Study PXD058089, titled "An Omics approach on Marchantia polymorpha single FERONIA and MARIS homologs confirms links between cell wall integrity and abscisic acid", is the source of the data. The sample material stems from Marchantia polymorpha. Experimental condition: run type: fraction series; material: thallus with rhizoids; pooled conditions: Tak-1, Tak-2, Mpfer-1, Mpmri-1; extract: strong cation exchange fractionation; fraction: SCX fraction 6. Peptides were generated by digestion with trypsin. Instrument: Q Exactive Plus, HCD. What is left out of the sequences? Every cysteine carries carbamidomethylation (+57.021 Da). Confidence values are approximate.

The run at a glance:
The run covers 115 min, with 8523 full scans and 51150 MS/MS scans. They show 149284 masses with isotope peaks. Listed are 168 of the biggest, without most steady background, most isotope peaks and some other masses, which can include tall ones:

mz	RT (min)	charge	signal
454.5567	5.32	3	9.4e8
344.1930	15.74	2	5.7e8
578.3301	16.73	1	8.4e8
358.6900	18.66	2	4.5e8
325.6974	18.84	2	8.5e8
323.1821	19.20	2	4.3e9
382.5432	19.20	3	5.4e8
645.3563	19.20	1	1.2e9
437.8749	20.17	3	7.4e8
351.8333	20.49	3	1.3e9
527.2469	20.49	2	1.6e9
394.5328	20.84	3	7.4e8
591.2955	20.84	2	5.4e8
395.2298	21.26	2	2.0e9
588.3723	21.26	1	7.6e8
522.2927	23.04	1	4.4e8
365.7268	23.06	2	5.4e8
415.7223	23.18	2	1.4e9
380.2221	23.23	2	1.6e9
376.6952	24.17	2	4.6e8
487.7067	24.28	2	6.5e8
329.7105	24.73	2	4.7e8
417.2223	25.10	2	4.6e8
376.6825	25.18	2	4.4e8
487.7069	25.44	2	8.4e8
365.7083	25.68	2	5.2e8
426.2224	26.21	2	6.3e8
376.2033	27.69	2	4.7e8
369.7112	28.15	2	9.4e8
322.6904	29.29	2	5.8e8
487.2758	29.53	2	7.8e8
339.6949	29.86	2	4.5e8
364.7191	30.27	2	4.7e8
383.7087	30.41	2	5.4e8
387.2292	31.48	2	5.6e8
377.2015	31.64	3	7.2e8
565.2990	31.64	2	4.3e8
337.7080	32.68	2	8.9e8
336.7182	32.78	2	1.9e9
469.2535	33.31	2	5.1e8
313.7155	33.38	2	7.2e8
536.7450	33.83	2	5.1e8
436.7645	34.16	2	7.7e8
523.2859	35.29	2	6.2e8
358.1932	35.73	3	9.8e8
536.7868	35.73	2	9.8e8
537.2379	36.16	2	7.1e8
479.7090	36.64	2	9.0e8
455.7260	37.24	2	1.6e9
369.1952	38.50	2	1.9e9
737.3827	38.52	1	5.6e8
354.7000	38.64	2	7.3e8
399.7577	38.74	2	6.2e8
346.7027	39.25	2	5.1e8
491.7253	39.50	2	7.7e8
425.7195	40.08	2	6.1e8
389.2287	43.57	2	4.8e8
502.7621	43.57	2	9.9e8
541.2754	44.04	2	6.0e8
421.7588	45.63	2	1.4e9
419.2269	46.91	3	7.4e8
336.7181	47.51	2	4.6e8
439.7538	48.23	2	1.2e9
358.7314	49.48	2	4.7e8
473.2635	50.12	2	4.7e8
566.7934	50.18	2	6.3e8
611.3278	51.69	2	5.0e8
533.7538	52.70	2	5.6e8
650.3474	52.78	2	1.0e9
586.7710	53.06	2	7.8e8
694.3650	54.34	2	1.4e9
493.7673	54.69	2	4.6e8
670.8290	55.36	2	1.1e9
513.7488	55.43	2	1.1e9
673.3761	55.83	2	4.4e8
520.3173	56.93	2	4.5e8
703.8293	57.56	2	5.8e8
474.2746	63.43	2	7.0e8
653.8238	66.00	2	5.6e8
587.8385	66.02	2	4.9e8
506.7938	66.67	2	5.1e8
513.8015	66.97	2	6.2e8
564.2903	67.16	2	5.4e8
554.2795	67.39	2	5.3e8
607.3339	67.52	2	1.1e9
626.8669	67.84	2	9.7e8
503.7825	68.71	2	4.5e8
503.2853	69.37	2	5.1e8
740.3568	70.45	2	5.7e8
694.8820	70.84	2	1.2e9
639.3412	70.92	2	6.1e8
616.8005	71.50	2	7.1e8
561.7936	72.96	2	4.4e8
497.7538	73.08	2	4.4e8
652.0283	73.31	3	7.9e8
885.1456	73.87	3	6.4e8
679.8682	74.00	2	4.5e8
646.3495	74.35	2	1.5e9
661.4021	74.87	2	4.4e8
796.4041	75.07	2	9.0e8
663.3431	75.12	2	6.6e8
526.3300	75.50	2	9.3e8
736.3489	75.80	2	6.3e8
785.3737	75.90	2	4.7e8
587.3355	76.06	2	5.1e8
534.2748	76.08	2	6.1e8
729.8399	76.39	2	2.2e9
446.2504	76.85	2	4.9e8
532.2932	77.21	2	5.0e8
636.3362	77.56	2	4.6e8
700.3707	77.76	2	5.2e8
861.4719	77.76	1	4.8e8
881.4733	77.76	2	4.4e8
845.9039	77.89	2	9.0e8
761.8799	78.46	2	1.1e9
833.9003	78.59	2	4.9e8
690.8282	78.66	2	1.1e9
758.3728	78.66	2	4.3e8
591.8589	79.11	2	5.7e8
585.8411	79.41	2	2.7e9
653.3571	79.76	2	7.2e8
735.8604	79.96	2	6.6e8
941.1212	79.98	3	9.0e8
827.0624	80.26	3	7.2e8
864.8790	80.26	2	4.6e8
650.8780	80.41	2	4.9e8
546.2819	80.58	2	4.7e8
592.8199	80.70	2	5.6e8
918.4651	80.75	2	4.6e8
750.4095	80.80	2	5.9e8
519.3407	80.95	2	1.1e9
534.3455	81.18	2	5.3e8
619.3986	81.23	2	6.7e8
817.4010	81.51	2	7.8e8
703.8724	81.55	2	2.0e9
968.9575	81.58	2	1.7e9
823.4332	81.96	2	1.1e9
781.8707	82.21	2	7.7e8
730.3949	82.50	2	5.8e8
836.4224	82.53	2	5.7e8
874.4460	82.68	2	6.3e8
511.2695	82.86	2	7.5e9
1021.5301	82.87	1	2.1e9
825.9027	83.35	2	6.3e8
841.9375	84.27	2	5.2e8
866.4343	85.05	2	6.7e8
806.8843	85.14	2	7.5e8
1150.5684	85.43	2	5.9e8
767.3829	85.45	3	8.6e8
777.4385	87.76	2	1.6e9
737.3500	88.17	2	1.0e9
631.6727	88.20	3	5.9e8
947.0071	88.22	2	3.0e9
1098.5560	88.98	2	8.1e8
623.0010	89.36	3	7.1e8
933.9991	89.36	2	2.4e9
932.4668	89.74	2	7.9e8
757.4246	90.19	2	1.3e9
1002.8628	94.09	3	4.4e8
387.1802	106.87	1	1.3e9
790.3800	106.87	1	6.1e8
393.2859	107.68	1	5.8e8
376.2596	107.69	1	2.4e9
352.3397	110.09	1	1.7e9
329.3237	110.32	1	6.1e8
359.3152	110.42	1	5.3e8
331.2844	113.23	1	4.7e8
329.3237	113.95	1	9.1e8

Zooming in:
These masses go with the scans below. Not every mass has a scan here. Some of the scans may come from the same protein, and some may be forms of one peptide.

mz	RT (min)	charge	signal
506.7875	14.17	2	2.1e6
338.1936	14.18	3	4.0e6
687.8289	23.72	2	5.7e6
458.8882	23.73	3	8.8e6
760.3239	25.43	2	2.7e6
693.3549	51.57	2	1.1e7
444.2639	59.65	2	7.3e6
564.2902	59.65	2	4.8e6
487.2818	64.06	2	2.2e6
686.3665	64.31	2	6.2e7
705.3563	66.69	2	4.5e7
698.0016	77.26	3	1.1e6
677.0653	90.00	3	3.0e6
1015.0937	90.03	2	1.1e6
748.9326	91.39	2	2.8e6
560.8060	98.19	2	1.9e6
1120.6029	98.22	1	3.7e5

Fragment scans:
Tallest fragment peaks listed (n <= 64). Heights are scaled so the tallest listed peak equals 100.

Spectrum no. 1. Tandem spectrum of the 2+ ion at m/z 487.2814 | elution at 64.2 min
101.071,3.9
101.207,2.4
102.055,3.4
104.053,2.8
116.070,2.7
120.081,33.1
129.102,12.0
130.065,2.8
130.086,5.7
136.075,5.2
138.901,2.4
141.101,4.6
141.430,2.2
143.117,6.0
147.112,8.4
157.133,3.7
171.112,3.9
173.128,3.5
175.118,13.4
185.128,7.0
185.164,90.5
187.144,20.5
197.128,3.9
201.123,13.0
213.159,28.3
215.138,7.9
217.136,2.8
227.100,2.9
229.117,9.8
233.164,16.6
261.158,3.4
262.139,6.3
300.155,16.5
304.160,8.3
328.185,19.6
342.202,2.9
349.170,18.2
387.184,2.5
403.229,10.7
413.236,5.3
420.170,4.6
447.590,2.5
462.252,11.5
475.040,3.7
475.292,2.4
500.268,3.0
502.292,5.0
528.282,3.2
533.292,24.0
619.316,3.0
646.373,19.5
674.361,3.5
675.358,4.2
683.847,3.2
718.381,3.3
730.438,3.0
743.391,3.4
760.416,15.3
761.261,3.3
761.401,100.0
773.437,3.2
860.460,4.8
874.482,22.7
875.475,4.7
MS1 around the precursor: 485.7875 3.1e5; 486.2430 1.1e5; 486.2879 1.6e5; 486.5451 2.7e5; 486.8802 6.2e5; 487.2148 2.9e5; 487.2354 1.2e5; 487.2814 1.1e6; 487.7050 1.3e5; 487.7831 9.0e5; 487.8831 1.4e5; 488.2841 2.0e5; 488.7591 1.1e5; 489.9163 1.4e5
Peptide matches:
- VLDIALSDK	99%
From: Tetratricopeptide repeat protein (AXG93_1112s1320, A0A176WB09)
Annotation:
101.071,3.9 = ?
101.207,2.4 = ?
102.055,3.4 = ?
104.053,2.8 = ?
116.070,2.7 = ?
120.081,33.1 = ?
129.102,12.0 = y_1-H2O+
130.065,2.8 = ?
130.086,5.7 = y_1-NH3+
136.075,5.2 = ?
138.901,2.4 = ?
141.101,4.6 = ?
141.430,2.2 = ?
143.117,6.0 = ?
147.112,8.4 = y_1+
157.133,3.7 = internal IA-CO
171.112,3.9 = ?
173.128,3.5 = internal LS-CO
175.118,13.4 = ?
185.128,7.0 = internal IA
185.164,90.5 = a_2+
187.144,20.5 = ?
197.128,3.9 = ?
201.123,13.0 = internal LS
213.159,28.3 = b_2+
215.138,7.9 = ?
217.136,2.8 = ?
227.100,2.9 = ?
229.117,9.8 = internal LD
233.164,16.6 = ?
261.158,3.4 = ?
262.139,6.3 = y_2+
300.155,16.5 = internal DIA
304.160,8.3 = ?
328.185,19.6 = b_3+
342.202,2.9 = internal LDI
349.170,18.2 = y_3+
387.184,2.5 = internal ALSD
403.229,10.7 = ?
413.236,5.3 = internal LDIA
420.170,4.6 = ?
447.590,2.5 = ?
462.252,11.5 = y_4+
475.040,3.7 = ?
475.292,2.4 = ?
500.268,3.0 = ?
502.292,5.0 = ?
528.282,3.2 = ?
533.292,24.0 = y_5+
619.316,3.0 = ?
646.373,19.5 = y_6+
674.361,3.5 = ?
675.358,4.2 = ?
683.847,3.2 = ?
718.381,3.3 = ?
730.438,3.0 = ?
743.391,3.4 = y_7-H2O+
760.416,15.3 = ?
761.261,3.3 = ?
761.401,100.0 = y_7+
773.437,3.2 = ?
860.460,4.8 = ?
874.482,22.7 = y_8+
875.475,4.7 = ?

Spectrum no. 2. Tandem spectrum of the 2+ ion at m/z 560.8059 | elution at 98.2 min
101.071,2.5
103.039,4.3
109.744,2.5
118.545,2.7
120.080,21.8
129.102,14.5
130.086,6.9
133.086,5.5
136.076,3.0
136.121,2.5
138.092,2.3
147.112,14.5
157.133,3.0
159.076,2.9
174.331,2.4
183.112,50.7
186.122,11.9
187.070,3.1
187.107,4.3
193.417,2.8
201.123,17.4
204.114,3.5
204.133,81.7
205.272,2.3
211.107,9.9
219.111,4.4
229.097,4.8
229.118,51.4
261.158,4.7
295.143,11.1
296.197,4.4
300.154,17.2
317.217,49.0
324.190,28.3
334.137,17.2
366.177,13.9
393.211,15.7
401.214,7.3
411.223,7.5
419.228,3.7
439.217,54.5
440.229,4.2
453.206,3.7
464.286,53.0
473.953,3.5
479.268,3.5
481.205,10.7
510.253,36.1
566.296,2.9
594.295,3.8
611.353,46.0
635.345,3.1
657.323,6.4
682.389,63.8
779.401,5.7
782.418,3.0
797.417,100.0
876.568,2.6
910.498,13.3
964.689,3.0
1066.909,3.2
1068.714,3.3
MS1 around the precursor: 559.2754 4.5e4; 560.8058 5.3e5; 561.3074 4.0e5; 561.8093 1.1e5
Peptide matches:
- [Gln->pyro-Glu]-QVLDAFFLGK	99%
From: Uncharacterized protein (AXG93_2931s1200, A0A176VVP5)
Annotation:
101.071,2.5 = imm Q
103.039,4.3 = ?
109.744,2.5 = ?
118.545,2.7 = ?
120.080,21.8 = imm F
129.102,14.5 = y_1-H2O+
130.086,6.9 = y_1-NH3+
133.086,5.5 = ?
136.076,3.0 = ?
136.121,2.5 = ?
138.092,2.3 = ?
147.112,14.5 = y_1+
157.133,3.0 = ?
159.076,2.9 = internal DA-CO
174.331,2.4 = ?
183.112,50.7 = a_2+
186.122,11.9 = y_2-H2O+
187.070,3.1 = internal DA
187.107,4.3 = y_2-NH3+
193.417,2.8 = ?
201.123,17.4 = internal LD-CO
204.114,3.5 = ?
204.133,81.7 = y_2+
205.272,2.3 = ?
211.107,9.9 = b_2+
219.111,4.4 = internal AF
229.097,4.8 = ?
229.118,51.4 = internal LD
261.158,4.7 = internal FL
295.143,11.1 = internal FF
296.197,4.4 = a_3+
300.154,17.2 = internal LDA
317.217,49.0 = y_3+
324.190,28.3 = b_3+
334.137,17.2 = internal DAF
366.177,13.9 = internal AFF
393.211,15.7 = ?
401.214,7.3 = ?
411.223,7.5 = a_4+
419.228,3.7 = ?
439.217,54.5 = b_4+
440.229,4.2 = ?
453.206,3.7 = ?
464.286,53.0 = y_4+
473.953,3.5 = ?
479.268,3.5 = ?
481.205,10.7 = internal DAFF
510.253,36.1 = b_5+
566.296,2.9 = ?
594.295,3.8 = ?
611.353,46.0 = y_5+
635.345,3.1 = ?
657.323,6.4 = b_6+
682.389,63.8 = y_6+
779.401,5.7 = y_7-H2O+
782.418,3.0 = ?
797.417,100.0 = y_7+
876.568,2.6 = ?
910.498,13.3 = y_8+
964.689,3.0 = ?
1066.909,3.2 = ?
1068.714,3.3 = ?

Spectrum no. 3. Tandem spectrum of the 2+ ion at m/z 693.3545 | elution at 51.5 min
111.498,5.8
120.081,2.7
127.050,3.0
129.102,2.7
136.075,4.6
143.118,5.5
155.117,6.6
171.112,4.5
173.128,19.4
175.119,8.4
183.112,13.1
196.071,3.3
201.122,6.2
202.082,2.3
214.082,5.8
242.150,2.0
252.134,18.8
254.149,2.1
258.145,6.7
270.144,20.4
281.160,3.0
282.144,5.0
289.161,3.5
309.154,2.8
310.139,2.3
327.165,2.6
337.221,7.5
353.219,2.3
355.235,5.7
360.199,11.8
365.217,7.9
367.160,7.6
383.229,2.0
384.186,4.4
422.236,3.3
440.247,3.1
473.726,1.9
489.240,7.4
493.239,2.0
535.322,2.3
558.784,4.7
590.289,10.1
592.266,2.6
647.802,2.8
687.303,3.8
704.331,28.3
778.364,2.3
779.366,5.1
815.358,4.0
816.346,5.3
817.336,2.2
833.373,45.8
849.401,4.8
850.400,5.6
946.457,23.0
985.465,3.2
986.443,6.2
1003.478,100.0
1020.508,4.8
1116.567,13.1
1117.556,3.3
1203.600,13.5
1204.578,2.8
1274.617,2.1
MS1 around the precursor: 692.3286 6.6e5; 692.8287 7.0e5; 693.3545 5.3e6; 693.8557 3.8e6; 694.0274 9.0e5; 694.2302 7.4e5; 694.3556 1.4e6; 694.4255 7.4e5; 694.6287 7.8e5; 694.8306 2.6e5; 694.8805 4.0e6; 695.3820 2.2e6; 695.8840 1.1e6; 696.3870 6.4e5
Peptide matches: no peptide assigned

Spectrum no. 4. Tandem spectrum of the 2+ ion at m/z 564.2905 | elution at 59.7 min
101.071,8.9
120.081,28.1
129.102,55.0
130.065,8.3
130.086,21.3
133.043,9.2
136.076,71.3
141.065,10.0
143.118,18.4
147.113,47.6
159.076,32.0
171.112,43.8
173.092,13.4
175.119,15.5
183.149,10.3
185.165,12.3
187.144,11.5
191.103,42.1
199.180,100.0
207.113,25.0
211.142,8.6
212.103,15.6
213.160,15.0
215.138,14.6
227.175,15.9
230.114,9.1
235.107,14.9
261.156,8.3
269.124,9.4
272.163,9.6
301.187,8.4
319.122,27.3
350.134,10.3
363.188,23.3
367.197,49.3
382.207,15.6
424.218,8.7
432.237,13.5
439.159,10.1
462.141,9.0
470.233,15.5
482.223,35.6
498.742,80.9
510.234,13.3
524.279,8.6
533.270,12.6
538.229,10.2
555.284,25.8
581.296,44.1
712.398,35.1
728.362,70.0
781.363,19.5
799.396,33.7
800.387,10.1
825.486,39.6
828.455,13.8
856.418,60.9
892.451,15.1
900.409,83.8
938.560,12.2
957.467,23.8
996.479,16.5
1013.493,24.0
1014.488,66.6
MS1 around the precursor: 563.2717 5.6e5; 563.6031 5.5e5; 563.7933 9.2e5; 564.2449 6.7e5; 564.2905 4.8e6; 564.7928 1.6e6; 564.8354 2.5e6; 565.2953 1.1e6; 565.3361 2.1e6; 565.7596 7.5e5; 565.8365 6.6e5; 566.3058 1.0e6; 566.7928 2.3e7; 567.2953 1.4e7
Peptide matches:
- LGTGAFVN[Deamidated]GYK	99%
From: GST N-terminal domain-containing protein (AXG93_669s1070, A0A176WAB1)
Annotation:
101.071,8.9 = ?
120.081,28.1 = imm F
129.102,55.0 = y_1-H2O+
130.065,8.3 = ?
130.086,21.3 = y_1-NH3+
133.043,9.2 = ?
136.076,71.3 = imm Y
141.065,10.0 = internal GT-H2O
143.118,18.4 = a_2+
147.113,47.6 = y_1+
159.076,32.0 = internal GT
171.112,43.8 = b_2+
173.092,13.4 = ?
175.119,15.5 = ?
183.149,10.3 = ?
185.165,12.3 = ?
187.144,11.5 = ?
191.103,42.1 = ?
199.180,100.0 = ?
207.113,25.0 = ?
211.142,8.6 = ?
212.103,15.6 = internal TGA-H2O
213.160,15.0 = ?
215.138,14.6 = ?
227.175,15.9 = ?
230.114,9.1 = internal TGA
235.107,14.9 = ?
261.156,8.3 = ?
269.124,9.4 = ?
272.163,9.6 = b_3+
301.187,8.4 = ?
319.122,27.3 = ?
350.134,10.3 = ?
363.188,23.3 = ?
367.197,49.3 = y_3+
382.207,15.6 = b_5-H2O+
424.218,8.7 = ?
432.237,13.5 = ?
439.159,10.1 = ?
462.141,9.0 = ?
470.233,15.5 = y_9-H2O++
482.223,35.6 = y_4+
498.742,80.9 = y_10-H2O++
510.234,13.3 = ?
524.279,8.6 = ?
533.270,12.6 = ?
538.229,10.2 = ?
555.284,25.8 = parent-H2O++
581.296,44.1 = y_5+
712.398,35.1 = ?
728.362,70.0 = y_6+
781.363,19.5 = ?
799.396,33.7 = y_7+
800.387,10.1 = b_9-H2O+
825.486,39.6 = ?
828.455,13.8 = ?
856.418,60.9 = y_8+
892.451,15.1 = ?
900.409,83.8 = ?
938.560,12.2 = ?
957.467,23.8 = y_9+
996.479,16.5 = y_10-H2O+
1013.493,24.0 = ?
1014.488,66.6 = y_10+

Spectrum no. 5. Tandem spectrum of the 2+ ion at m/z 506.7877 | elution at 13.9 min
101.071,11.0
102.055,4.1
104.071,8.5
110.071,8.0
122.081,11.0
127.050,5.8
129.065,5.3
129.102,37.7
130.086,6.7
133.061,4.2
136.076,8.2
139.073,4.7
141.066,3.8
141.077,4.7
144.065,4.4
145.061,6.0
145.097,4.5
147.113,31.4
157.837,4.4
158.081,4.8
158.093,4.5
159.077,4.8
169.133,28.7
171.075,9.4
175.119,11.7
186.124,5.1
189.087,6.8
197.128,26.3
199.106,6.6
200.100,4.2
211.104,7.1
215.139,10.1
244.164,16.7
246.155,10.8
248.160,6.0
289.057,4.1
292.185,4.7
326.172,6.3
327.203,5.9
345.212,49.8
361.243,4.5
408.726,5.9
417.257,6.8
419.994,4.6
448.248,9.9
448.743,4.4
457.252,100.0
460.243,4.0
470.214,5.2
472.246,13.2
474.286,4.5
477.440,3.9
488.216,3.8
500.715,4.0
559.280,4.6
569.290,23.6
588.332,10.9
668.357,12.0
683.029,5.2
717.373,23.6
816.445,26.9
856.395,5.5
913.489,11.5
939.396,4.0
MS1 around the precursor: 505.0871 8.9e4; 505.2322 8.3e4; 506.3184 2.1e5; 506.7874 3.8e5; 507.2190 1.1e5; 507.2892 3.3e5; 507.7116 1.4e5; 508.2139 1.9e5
Peptide matches:
- VPVEKDPTK	99%
From: Splicing factor 3A subunit 1 (AXG93_4542s1050, A0A176W0I9)
Annotation:
101.071,11.0 = ?
102.055,4.1 = imm E
104.071,8.5 = ?
110.071,8.0 = ?
122.081,11.0 = ?
127.050,5.8 = ?
129.065,5.3 = ?
129.102,37.7 = y_1-H2O+
130.086,6.7 = y_1-NH3+
133.061,4.2 = ?
136.076,8.2 = ?
139.073,4.7 = ?
141.066,3.8 = ?
141.077,4.7 = ?
144.065,4.4 = ?
145.061,6.0 = ?
145.097,4.5 = ?
147.113,31.4 = y_1+
157.837,4.4 = ?
158.081,4.8 = ?
158.093,4.5 = ?
159.077,4.8 = ?
169.133,28.7 = a_2+
171.075,9.4 = ?
175.119,11.7 = ?
186.124,5.1 = ?
189.087,6.8 = ?
197.128,26.3 = b_2+
199.106,6.6 = internal PT
200.100,4.2 = ?
211.104,7.1 = ?
215.139,10.1 = ?
244.164,16.7 = ?
246.155,10.8 = ?
248.160,6.0 = y_2+
289.057,4.1 = ?
292.185,4.7 = ?
326.172,6.3 = b_6-NH3++
327.203,5.9 = y_3-H2O+
345.212,49.8 = y_3+
361.243,4.5 = ?
408.726,5.9 = y_7++
417.257,6.8 = ?
419.994,4.6 = ?
448.248,9.9 = y_8-H2O++
448.743,4.4 = y_8-NH3++
457.252,100.0 = y_8++
460.243,4.0 = y_4+
470.214,5.2 = ?
472.246,13.2 = ?
474.286,4.5 = ?
477.440,3.9 = ?
488.216,3.8 = ?
500.715,4.0 = ?
559.280,4.6 = ?
569.290,23.6 = internal PVEKD
588.332,10.9 = y_5+
668.357,12.0 = b_6+
683.029,5.2 = ?
717.373,23.6 = y_6+
816.445,26.9 = y_7+
856.395,5.5 = ?
913.489,11.5 = y_8+
939.396,4.0 = ?

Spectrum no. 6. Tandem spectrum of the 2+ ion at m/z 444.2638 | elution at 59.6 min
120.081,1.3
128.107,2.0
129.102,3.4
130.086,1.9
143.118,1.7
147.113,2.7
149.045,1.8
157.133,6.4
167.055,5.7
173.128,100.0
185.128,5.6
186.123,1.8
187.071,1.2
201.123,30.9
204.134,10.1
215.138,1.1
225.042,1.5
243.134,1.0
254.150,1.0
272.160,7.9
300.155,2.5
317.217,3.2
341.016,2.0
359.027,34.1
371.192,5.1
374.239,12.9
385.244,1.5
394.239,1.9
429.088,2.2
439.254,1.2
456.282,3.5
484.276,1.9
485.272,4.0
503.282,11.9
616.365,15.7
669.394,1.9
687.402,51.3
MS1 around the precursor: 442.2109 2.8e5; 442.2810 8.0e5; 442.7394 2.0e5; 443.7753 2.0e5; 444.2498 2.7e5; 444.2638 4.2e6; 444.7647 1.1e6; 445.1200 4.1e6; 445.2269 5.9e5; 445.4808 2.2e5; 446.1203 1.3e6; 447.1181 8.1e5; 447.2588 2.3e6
Peptide matches:
- SLALEGLGK	99%
From: Tetratricopeptide repeat protein (AXG93_1112s1320, A0A176WB09)
Annotation:
120.081,1.3 = ?
128.107,2.0 = ?
129.102,3.4 = y_1-H2O+
130.086,1.9 = y_1-NH3+
143.118,1.7 = ?
147.113,2.7 = y_1+
149.045,1.8 = ?
157.133,6.4 = internal LA-CO
167.055,5.7 = ?
173.128,100.0 = a_2+
185.128,5.6 = internal LA
186.123,1.8 = y_2-H2O+
187.071,1.2 = internal EG
201.123,30.9 = b_2+
204.134,10.1 = y_2+
215.138,1.1 = internal LE-CO
225.042,1.5 = ?
243.134,1.0 = internal LE
254.150,1.0 = b_3-H2O+
272.160,7.9 = b_3+
300.155,2.5 = internal LEG
317.217,3.2 = y_3+
341.016,2.0 = ?
359.027,34.1 = ?
371.192,5.1 = internal ALEG
374.239,12.9 = y_4+
385.244,1.5 = b_4+
394.239,1.9 = ?
429.088,2.2 = ?
439.254,1.2 = ?
456.282,3.5 = ?
484.276,1.9 = ?
485.272,4.0 = y_5-H2O+
503.282,11.9 = y_5+
616.365,15.7 = y_6+
669.394,1.9 = y_7-H2O+
687.402,51.3 = y_7+

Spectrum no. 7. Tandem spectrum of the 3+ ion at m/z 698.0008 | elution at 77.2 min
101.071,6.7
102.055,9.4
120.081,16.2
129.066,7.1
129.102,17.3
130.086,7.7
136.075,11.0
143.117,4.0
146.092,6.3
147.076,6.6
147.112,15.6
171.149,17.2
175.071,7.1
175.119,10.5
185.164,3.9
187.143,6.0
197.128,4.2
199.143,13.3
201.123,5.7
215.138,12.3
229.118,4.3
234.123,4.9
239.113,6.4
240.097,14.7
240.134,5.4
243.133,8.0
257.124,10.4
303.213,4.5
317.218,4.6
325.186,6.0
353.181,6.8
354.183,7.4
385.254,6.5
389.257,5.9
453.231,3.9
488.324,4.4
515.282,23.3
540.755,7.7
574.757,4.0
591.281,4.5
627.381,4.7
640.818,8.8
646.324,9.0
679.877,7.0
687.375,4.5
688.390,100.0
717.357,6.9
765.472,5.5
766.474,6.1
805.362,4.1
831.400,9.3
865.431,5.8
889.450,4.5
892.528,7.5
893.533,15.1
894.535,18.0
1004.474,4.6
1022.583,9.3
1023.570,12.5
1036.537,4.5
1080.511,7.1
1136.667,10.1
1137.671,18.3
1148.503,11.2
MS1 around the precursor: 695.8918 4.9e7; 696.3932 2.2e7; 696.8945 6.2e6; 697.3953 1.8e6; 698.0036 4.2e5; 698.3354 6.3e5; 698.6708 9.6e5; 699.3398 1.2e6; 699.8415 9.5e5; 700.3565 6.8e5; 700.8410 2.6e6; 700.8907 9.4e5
Peptide matches:
- SSEEKPFLDDLNAMPAAEK	90%
From: non-specific serine/threonine protein kinase (AXG93_2024s1240, A0A176VL30)
Annotation:
101.071,6.7 = ?
102.055,9.4 = imm E
120.081,16.2 = imm F
129.066,7.1 = ?
129.102,17.3 = y_1-H2O+
130.086,7.7 = y_1-NH3+
136.075,11.0 = ?
143.117,4.0 = ?
146.092,6.3 = ?
147.076,6.6 = a_2+
147.112,15.6 = y_1+
171.149,17.2 = ?
175.071,7.1 = b_2+
175.119,10.5 = ?
185.164,3.9 = ?
187.143,6.0 = ?
197.128,4.2 = ?
199.143,13.3 = ?
201.123,5.7 = ?
215.138,12.3 = ?
229.118,4.3 = ?
234.123,4.9 = ?
239.113,6.4 = ?
240.097,14.7 = ?
240.134,5.4 = ?
243.133,8.0 = ?
257.124,10.4 = ?
303.213,4.5 = ?
317.218,4.6 = ?
325.186,6.0 = ?
353.181,6.8 = ?
354.183,7.4 = ?
385.254,6.5 = ?
389.257,5.9 = ?
453.231,3.9 = ?
488.324,4.4 = ?
515.282,23.3 = y_5+
540.755,7.7 = ?
574.757,4.0 = b_10++
591.281,4.5 = ?
627.381,4.7 = ?
640.818,8.8 = ?
646.324,9.0 = y_6+
679.877,7.0 = ?
687.375,4.5 = ?
688.390,100.0 = ?
717.357,6.9 = y_7+
765.472,5.5 = ?
766.474,6.1 = ?
805.362,4.1 = ?
831.400,9.3 = y_8+
865.431,5.8 = ?
889.450,4.5 = ?
892.528,7.5 = ?
893.533,15.1 = ?
894.535,18.0 = ?
1004.474,4.6 = ?
1022.583,9.3 = ?
1023.570,12.5 = ?
1036.537,4.5 = ?
1080.511,7.1 = ?
1136.667,10.1 = ?
1137.671,18.3 = ?
1148.503,11.2 = b_10+

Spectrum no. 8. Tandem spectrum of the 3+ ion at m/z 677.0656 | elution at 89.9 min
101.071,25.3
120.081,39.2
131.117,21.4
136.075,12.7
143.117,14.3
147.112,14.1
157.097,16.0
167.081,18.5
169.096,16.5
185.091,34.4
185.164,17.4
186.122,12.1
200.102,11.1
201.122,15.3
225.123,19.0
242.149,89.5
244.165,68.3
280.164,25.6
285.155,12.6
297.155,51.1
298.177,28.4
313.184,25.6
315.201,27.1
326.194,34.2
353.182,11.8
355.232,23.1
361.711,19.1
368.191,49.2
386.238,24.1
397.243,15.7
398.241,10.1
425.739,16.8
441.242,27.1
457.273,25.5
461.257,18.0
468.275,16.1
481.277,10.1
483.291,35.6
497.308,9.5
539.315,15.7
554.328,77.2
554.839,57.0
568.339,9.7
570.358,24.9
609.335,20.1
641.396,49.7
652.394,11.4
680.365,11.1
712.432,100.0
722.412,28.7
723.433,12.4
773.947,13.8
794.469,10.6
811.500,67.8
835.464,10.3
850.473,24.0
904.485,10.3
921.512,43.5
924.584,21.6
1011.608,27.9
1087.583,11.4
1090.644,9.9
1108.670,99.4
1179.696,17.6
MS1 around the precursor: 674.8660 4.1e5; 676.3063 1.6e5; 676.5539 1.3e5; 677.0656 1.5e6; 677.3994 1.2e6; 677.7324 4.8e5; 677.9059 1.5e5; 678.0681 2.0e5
Peptide matches:
- IQLQAPAQAPSLVAAIAAAPK	99%
From: Splicing factor 3A subunit 1 (AXG93_4542s1050, A0A176W0I9)
Annotation:
101.071,25.3 = imm Q
120.081,39.2 = ?
131.117,21.4 = ?
136.075,12.7 = ?
143.117,14.3 = ?
147.112,14.1 = y_1+
157.097,16.0 = internal PS-CO
167.081,18.5 = internal PS-H2O
169.096,16.5 = internal AP
185.091,34.4 = internal PS
185.164,17.4 = ?
186.122,12.1 = ?
200.102,11.1 = internal QA
201.122,15.3 = internal SL
225.123,19.0 = b_2-NH3+
242.149,89.5 = b_2+
244.165,68.3 = y_2+
280.164,25.6 = ?
285.155,12.6 = ?
297.155,51.1 = internal QAP
298.177,28.4 = y_3-NH3+
313.184,25.6 = internal LQA
315.201,27.1 = y_3+
326.194,34.2 = ?
353.182,11.8 = ?
355.232,23.1 = b_3+
361.711,19.1 = ?
368.191,49.2 = internal QAPA
386.238,24.1 = y_4+
397.243,15.7 = internal PSLV
398.241,10.1 = ?
425.739,16.8 = ?
441.242,27.1 = internal QLQA
457.273,25.5 = y_5+
461.257,18.0 = ?
468.275,16.1 = ?
481.277,10.1 = ?
483.291,35.6 = b_4+
497.308,9.5 = y_11-H2O++
539.315,15.7 = internal PSLVAA
554.328,77.2 = b_5+
554.839,57.0 = y_12++
568.339,9.7 = ?
570.358,24.9 = y_6+
609.335,20.1 = ?
641.396,49.7 = y_7+
652.394,11.4 = ?
680.365,11.1 = ?
712.432,100.0 = y_8+
722.412,28.7 = b_7+
723.433,12.4 = ?
773.947,13.8 = y_17++
794.469,10.6 = y_9-NH3+
811.500,67.8 = y_9+
835.464,10.3 = ?
850.473,24.0 = b_8+
904.485,10.3 = b_9-NH3+
921.512,43.5 = b_9+
924.584,21.6 = y_10+
1011.608,27.9 = y_11+
1087.583,11.4 = b_11-H2O+
1090.644,9.9 = ?
1108.670,99.4 = y_12+
1179.696,17.6 = y_13+

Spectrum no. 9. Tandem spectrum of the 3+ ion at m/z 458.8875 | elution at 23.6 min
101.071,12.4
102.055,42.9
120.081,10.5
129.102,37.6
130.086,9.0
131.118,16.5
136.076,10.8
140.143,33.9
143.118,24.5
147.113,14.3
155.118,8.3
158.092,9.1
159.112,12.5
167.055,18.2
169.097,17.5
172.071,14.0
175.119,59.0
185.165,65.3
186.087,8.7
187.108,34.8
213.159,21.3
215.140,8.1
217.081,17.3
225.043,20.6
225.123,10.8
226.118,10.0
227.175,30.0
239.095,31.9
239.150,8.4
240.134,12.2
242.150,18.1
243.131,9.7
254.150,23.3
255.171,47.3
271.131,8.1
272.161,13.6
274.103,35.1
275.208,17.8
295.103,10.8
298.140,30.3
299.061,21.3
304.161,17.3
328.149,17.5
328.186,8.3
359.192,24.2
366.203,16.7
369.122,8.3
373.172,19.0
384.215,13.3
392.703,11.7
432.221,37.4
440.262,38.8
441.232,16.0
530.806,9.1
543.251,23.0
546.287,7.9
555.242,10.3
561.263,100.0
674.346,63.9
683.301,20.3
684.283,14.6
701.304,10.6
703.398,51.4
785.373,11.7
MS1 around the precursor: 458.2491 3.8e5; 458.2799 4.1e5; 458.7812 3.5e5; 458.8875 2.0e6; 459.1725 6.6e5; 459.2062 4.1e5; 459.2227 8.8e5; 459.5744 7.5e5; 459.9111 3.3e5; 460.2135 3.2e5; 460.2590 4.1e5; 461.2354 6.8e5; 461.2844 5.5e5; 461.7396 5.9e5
Peptide matches:
- QKAEDEIEQER	99%
From: Splicing factor 3A subunit 1 (AXG93_4542s1050, A0A176W0I9)
Annotation:
101.071,12.4 = a_1+
102.055,42.9 = imm E
120.081,10.5 = ?
129.102,37.6 = ?
130.086,9.0 = ?
131.118,16.5 = ?
136.076,10.8 = ?
140.143,33.9 = ?
143.118,24.5 = ?
147.113,14.3 = ?
155.118,8.3 = ?
158.092,9.1 = y_1-NH3+
159.112,12.5 = ?
167.055,18.2 = ?
169.097,17.5 = ?
172.071,14.0 = ?
175.119,59.0 = y_1+
185.165,65.3 = ?
186.087,8.7 = ?
187.108,34.8 = ?
213.159,21.3 = ?
215.140,8.1 = ?
217.081,17.3 = ?
225.043,20.6 = ?
225.123,10.8 = ?
226.118,10.0 = ?
227.175,30.0 = ?
239.095,31.9 = ?
239.150,8.4 = b_2-H2O+
240.134,12.2 = b_2-NH3+
242.150,18.1 = ?
243.131,9.7 = ?
254.150,23.3 = ?
255.171,47.3 = ?
271.131,8.1 = ?
272.161,13.6 = ?
274.103,35.1 = ?
275.208,17.8 = ?
295.103,10.8 = ?
298.140,30.3 = ?
299.061,21.3 = ?
304.161,17.3 = y_2+
328.149,17.5 = ?
328.186,8.3 = ?
359.192,24.2 = ?
366.203,16.7 = ?
369.122,8.3 = ?
373.172,19.0 = ?
384.215,13.3 = ?
392.703,11.7 = ?
432.221,37.4 = y_3+
440.262,38.8 = ?
441.232,16.0 = ?
530.806,9.1 = ?
543.251,23.0 = y_4-H2O+
546.287,7.9 = ?
555.242,10.3 = b_5-NH3+
561.263,100.0 = y_4+
674.346,63.9 = y_5+
683.301,20.3 = b_6-H2O+
684.283,14.6 = b_6-NH3+
701.304,10.6 = b_6+
703.398,51.4 = ?
785.373,11.7 = y_6-H2O+

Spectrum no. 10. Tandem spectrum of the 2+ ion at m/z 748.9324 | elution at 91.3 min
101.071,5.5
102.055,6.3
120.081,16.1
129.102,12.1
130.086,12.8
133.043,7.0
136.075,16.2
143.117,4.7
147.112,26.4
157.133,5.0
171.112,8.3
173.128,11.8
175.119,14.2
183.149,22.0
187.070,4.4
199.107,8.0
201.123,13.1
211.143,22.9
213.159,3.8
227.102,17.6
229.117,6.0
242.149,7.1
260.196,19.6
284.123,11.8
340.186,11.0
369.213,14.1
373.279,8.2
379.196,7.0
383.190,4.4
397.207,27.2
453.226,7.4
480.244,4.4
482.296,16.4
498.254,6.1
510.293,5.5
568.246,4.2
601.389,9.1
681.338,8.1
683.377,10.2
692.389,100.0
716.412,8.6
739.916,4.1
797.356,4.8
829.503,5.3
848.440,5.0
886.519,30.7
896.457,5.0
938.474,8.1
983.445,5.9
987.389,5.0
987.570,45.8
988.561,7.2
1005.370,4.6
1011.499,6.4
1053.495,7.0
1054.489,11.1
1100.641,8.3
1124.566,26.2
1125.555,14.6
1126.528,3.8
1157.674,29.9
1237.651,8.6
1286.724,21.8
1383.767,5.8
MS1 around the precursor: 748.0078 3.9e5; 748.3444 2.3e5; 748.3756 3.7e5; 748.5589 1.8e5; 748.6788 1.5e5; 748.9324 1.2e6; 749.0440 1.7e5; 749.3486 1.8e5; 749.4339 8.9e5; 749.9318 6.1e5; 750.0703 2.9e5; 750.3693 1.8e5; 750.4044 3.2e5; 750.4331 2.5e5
Peptide matches:
- LPEGLTGLDLDIIK	99%
From: Splicing factor 3A subunit 1 (AXG93_4542s1050, A0A176W0I9)
Annotation:
101.071,5.5 = ?
102.055,6.3 = imm E
120.081,16.1 = ?
129.102,12.1 = y_1-H2O+
130.086,12.8 = y_1-NH3+
133.043,7.0 = ?
136.075,16.2 = ?
143.117,4.7 = internal GL-CO
147.112,26.4 = y_1+
157.133,5.0 = ?
171.112,8.3 = internal GL
173.128,11.8 = ?
175.119,14.2 = ?
183.149,22.0 = a_2+
187.070,4.4 = internal EG
199.107,8.0 = internal PE-CO
201.123,13.1 = ?
211.143,22.9 = b_2+
213.159,3.8 = ?
227.102,17.6 = internal PE
229.117,6.0 = internal LD
242.149,7.1 = ?
260.196,19.6 = y_2+
284.123,11.8 = internal PEG
340.186,11.0 = b_3+
369.213,14.1 = a_4+
373.279,8.2 = y_3+
379.196,7.0 = b_4-H2O+
383.190,4.4 = ?
397.207,27.2 = b_4+
453.226,7.4 = ?
480.244,4.4 = ?
482.296,16.4 = a_5+
498.254,6.1 = internal PEGLT
510.293,5.5 = b_5+
568.246,4.2 = ?
601.389,9.1 = y_5+
681.338,8.1 = ?
683.377,10.2 = y_13-H2O++
692.389,100.0 = y_13++
716.412,8.6 = y_6+
739.916,4.1 = parent-H2O++
797.356,4.8 = ?
829.503,5.3 = y_7+
848.440,5.0 = ?
886.519,30.7 = y_8+
896.457,5.0 = ?
938.474,8.1 = ?
983.445,5.9 = ?
987.389,5.0 = ?
987.570,45.8 = y_9+
988.561,7.2 = ?
1005.370,4.6 = ?
1011.499,6.4 = ?
1053.495,7.0 = ?
1054.489,11.1 = ?
1100.641,8.3 = y_10+
1124.566,26.2 = b_11+
1125.555,14.6 = ?
1126.528,3.8 = ?
1157.674,29.9 = y_11+
1237.651,8.6 = b_12+
1286.724,21.8 = y_12+
1383.767,5.8 = y_13+
Further peaks fit a co-eluting peptide: SLCETGDQNIADGSLLDFMR (3+), giving 175.119 [y_1+] | 201.123 [b_2+] | 453.226 [y_3+] | 681.338 [y_5+] | 938.474 [y_8+] | 1053.495 [y_9+]

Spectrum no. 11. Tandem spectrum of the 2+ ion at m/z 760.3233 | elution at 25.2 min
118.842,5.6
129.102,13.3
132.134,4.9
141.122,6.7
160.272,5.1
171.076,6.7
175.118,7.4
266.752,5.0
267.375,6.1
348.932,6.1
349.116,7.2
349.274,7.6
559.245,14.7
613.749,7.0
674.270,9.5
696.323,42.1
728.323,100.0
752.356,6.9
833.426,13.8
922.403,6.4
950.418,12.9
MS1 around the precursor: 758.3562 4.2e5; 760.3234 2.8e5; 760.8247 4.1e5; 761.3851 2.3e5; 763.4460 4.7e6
Peptide matches: no confident match

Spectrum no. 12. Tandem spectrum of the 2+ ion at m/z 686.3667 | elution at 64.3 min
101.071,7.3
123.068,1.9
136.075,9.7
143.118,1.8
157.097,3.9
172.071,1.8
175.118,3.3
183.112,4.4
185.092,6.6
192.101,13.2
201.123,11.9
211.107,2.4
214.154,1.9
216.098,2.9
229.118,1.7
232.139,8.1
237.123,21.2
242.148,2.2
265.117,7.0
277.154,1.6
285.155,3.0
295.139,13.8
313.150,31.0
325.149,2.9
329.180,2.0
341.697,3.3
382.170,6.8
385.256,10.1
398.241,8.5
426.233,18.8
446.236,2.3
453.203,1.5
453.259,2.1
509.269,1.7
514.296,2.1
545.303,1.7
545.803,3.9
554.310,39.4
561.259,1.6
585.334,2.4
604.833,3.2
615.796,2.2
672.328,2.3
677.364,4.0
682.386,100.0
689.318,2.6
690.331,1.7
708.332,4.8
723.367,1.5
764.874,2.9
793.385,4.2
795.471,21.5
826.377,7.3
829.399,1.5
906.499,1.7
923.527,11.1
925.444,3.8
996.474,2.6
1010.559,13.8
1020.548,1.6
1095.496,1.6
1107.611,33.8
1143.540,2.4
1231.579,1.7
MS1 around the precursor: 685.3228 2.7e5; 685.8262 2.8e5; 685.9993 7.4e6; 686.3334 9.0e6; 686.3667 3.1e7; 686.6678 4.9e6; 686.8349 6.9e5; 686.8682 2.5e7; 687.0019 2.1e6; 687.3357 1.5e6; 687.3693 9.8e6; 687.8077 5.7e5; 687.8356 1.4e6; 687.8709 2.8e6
Peptide matches:
- YTPSQLPAEPLR	99%
From: GST N-terminal domain-containing protein (AXG93_669s1070, A0A176WAB1)
Annotation:
101.071,7.3 = imm Q
123.068,1.9 = ?
136.075,9.7 = imm Y
143.118,1.8 = ?
157.097,3.9 = internal PS-CO
172.071,1.8 = ?
175.118,3.3 = y_1+
183.112,4.4 = ?
185.092,6.6 = internal PS
192.101,13.2 = ?
201.123,11.9 = ?
211.107,2.4 = ?
214.154,1.9 = internal QL-CO
216.098,2.9 = internal SQ
229.118,1.7 = ?
232.139,8.1 = ?
237.123,21.2 = a_2+
242.148,2.2 = internal QL
265.117,7.0 = b_2+
277.154,1.6 = ?
285.155,3.0 = ?
295.139,13.8 = internal PSQ-H2O
313.150,31.0 = internal PSQ
325.149,2.9 = ?
329.180,2.0 = internal SQL
341.697,3.3 = y_6++
382.170,6.8 = ?
385.256,10.1 = y_3+
398.241,8.5 = y_7++
426.233,18.8 = internal PSQL
446.236,2.3 = ?
453.203,1.5 = ?
453.259,2.1 = y_8-H2O++
509.269,1.7 = ?
514.296,2.1 = y_4+
545.303,1.7 = y_10-H2O++
545.803,3.9 = ?
554.310,39.4 = y_10++
561.259,1.6 = ?
585.334,2.4 = y_5+
604.833,3.2 = y_11++
615.796,2.2 = ?
672.328,2.3 = b_6-H2O+
677.364,4.0 = parent-H2O++
682.386,100.0 = y_6+
689.318,2.6 = ?
690.331,1.7 = ?
708.332,4.8 = ?
723.367,1.5 = ?
764.874,2.9 = ?
793.385,4.2 = ?
795.471,21.5 = y_7+
826.377,7.3 = ?
829.399,1.5 = ?
906.499,1.7 = y_8-NH3+
923.527,11.1 = y_8+
925.444,3.8 = ?
996.474,2.6 = ?
1010.559,13.8 = y_9+
1020.548,1.6 = ?
1095.496,1.6 = ?
1107.611,33.8 = y_10+
1143.540,2.4 = ?
1231.579,1.7 = ?
Further peaks fit a co-eluting peptide: EVNGAGINASFAVHQDVDGR (3+), giving 229.118 [b_2+] | 232.139 [y_2+] | 446.236 [y_4+] | 561.259 [y_5+] | 689.318 [y_6+] | 826.377 [y_7+] | 925.444 [y_8+]

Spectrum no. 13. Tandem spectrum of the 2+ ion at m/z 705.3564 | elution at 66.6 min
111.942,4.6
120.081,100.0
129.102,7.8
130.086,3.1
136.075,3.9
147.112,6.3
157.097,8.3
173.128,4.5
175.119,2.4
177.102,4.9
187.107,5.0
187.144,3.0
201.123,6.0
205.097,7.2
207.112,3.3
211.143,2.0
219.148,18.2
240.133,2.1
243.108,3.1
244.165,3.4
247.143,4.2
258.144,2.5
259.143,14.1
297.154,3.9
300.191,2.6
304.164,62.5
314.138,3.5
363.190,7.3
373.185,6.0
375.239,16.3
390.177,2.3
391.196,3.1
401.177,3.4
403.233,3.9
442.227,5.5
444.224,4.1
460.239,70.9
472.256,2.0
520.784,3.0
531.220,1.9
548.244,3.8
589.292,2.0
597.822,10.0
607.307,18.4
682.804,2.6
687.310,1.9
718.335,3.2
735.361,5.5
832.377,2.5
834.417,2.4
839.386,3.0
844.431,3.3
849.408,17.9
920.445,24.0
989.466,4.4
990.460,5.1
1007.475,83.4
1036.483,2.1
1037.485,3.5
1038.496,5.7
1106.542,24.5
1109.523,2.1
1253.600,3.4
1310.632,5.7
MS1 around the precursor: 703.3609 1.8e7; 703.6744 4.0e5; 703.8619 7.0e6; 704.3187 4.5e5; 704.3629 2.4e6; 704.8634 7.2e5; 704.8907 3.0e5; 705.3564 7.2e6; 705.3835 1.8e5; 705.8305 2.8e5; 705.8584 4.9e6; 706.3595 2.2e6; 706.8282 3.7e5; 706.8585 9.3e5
Peptide matches:
- VGFVSANQFPSEK	99%
From: GST N-terminal domain-containing protein (AXG93_669s1070, A0A176WAB1)
Annotation:
111.942,4.6 = ?
120.081,100.0 = imm F
129.102,7.8 = a_2+
130.086,3.1 = y_1-NH3+
136.075,3.9 = ?
147.112,6.3 = y_1+
157.097,8.3 = b_2+
173.128,4.5 = ?
175.119,2.4 = ?
177.102,4.9 = internal GF-CO
187.107,5.0 = internal VS
187.144,3.0 = ?
201.123,6.0 = ?
205.097,7.2 = internal GF
207.112,3.3 = ?
211.143,2.0 = ?
219.148,18.2 = internal FV-CO
240.133,2.1 = ?
243.108,3.1 = internal NQ
244.165,3.4 = ?
247.143,4.2 = internal FV
258.144,2.5 = y_2-H2O+
259.143,14.1 = ?
297.154,3.9 = ?
300.191,2.6 = ?
304.164,62.5 = b_3+
314.138,3.5 = ?
363.190,7.3 = y_3+
373.185,6.0 = internal QFP
375.239,16.3 = a_4+
390.177,2.3 = internal NQF
391.196,3.1 = internal GFVS
401.177,3.4 = internal SANQ
403.233,3.9 = b_4+
442.227,5.5 = y_4-H2O+
444.224,4.1 = ?
460.239,70.9 = y_4+
472.256,2.0 = b_5-H2O+
520.784,3.0 = ?
531.220,1.9 = ?
548.244,3.8 = ?
589.292,2.0 = y_5-H2O+
597.822,10.0 = ?
607.307,18.4 = y_5+
682.804,2.6 = ?
687.310,1.9 = ?
718.335,3.2 = y_6-NH3+
735.361,5.5 = y_6+
832.377,2.5 = y_7-NH3+
834.417,2.4 = ?
839.386,3.0 = ?
844.431,3.3 = ?
849.408,17.9 = y_7+
920.445,24.0 = y_8+
989.466,4.4 = y_9-H2O+
990.460,5.1 = ?
1007.475,83.4 = y_9+
1036.483,2.1 = ?
1037.485,3.5 = ?
1038.496,5.7 = ?
1106.542,24.5 = y_10+
1109.523,2.1 = ?
1253.600,3.4 = ?
1310.632,5.7 = y_12+

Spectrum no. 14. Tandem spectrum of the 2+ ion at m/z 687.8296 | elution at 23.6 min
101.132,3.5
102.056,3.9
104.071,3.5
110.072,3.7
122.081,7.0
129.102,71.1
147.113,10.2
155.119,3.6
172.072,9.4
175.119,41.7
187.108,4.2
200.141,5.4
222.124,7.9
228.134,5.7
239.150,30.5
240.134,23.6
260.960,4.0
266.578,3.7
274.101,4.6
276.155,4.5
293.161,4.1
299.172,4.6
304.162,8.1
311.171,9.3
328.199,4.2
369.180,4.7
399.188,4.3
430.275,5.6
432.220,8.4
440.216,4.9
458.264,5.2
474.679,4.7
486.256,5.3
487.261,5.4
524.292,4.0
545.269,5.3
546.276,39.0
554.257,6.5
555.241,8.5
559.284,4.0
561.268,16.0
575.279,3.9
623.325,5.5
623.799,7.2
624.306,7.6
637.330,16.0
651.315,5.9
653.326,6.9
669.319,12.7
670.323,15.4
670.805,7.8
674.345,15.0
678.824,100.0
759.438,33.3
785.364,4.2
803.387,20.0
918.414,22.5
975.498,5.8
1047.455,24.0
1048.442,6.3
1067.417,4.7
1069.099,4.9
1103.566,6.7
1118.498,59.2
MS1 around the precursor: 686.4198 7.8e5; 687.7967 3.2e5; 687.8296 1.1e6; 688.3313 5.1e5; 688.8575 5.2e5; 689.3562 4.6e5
The same neutral mass as scan 9, in a different charge state and at about the same time. Recurring here: scan 9's y_1+, y_2+, y_3+, y_4+ and y_5+.
Peptide matches:
- QKAEDEIEQER	99%
From: Splicing factor 3A subunit 1 (AXG93_4542s1050, A0A176W0I9)
Annotation:
101.132,3.5 = ?
102.056,3.9 = imm E
104.071,3.5 = ?
110.072,3.7 = ?
122.081,7.0 = ?
129.102,71.1 = ?
147.113,10.2 = ?
155.119,3.6 = ?
172.072,9.4 = ?
175.119,41.7 = y_1+
187.108,4.2 = ?
200.141,5.4 = internal KA
222.124,7.9 = ?
228.134,5.7 = ?
239.150,30.5 = b_2-H2O+
240.134,23.6 = b_2-NH3+
260.960,4.0 = ?
266.578,3.7 = ?
274.101,4.6 = ?
276.155,4.5 = ?
293.161,4.1 = ?
299.172,4.6 = ?
304.162,8.1 = y_2+
311.171,9.3 = b_3-NH3+
328.199,4.2 = b_3+
369.180,4.7 = ?
399.188,4.3 = b_7-NH3++
430.275,5.6 = ?
432.220,8.4 = y_3+
440.216,4.9 = b_4-NH3+
458.264,5.2 = ?
474.679,4.7 = ?
486.256,5.3 = ?
487.261,5.4 = ?
524.292,4.0 = ?
545.269,5.3 = ?
546.276,39.0 = ?
554.257,6.5 = b_5-H2O+
555.241,8.5 = b_5-NH3+
559.284,4.0 = ?
561.268,16.0 = y_4+
575.279,3.9 = ?
623.325,5.5 = ?
623.799,7.2 = y_10++
624.306,7.6 = y_10++ 13C
637.330,16.0 = ?
651.315,5.9 = ?
653.326,6.9 = ?
669.319,12.7 = ?
670.323,15.4 = ?
670.805,7.8 = ?
674.345,15.0 = y_5+
678.824,100.0 = parent-H2O++
759.438,33.3 = ?
785.364,4.2 = ?
803.387,20.0 = y_6+
918.414,22.5 = y_7+
975.498,5.8 = ?
1047.455,24.0 = y_8+
1048.442,6.3 = ?
1067.417,4.7 = ?
1069.099,4.9 = ?
1103.566,6.7 = ?
1118.498,59.2 = y_9+

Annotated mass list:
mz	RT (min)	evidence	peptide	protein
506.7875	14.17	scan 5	VPVEKDPTK	Splicing factor 3A subunit 1 (A0A176W0I9)
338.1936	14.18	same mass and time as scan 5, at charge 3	VPVEKDPTK	Splicing factor 3A subunit 1 (A0A176W0I9)
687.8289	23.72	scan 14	QKAEDEIEQER	Splicing factor 3A subunit 1 (A0A176W0I9)
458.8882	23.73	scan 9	QKAEDEIEQER	Splicing factor 3A subunit 1 (A0A176W0I9)
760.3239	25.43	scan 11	unlabelled	-
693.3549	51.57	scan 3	unlabelled	-
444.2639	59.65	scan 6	SLALEGLGK	Tetratricopeptide repeat protein (A0A176WB09)
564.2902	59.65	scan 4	LGTGAFVN[Deamidated]GYK	GST N-terminal domain-containing protein (A0A176WAB1)
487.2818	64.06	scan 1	VLDIALSDK	Tetratricopeptide repeat protein (A0A176WB09)
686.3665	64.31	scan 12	YTPSQLPAEPLR	GST N-terminal domain-containing protein (A0A176WAB1)
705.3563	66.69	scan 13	VGFVSANQFPSEK	GST N-terminal domain-containing protein (A0A176WAB1)
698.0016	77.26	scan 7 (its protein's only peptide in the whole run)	SSEEKPFLDDLNAMPAAEK	non-specific serine/threonine protein kinase (A0A176VL30) (rests on one peptide)
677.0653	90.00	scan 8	IQLQAPAQAPSLVAAIAAAPK	Splicing factor 3A subunit 1 (A0A176W0I9)
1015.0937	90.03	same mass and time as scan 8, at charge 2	IQLQAPAQAPSLVAAIAAAPK	Splicing factor 3A subunit 1 (A0A176W0I9)
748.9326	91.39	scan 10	LPEGLTGLDLDIIK	Splicing factor 3A subunit 1 (A0A176W0I9)
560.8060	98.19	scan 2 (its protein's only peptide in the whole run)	[Gln->pyro-Glu]-QVLDAFFLGK	Uncharacterized protein (A0A176VVP5) (rests on one peptide)
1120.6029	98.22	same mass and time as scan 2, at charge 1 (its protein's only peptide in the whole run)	[Gln->pyro-Glu]-QVLDAFFLGK	Uncharacterized protein (A0A176VVP5) (rests on one peptide)

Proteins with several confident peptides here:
- Scans 1 and 6: 2 peptides of Tetratricopeptide repeat protein (AXG93_1112s1320, A0A176WB09). These scans cover residues 95-103 and 110-118 of its 219 residues.
- Scans 4, 12 and 13: 3 peptides of GST N-terminal domain-containing protein (AXG93_669s1070, A0A176WAB1). These scans cover residues 163-186 and 320-331 of its 413 residues.
- Scans 5, 8, 9, 10 and 14: 4 peptides of Splicing factor 3A subunit 1 (AXG93_4542s1050, A0A176W0I9). These scans cover residues 121-141, 182-195, 285-295 and 406-414 of its 807 residues.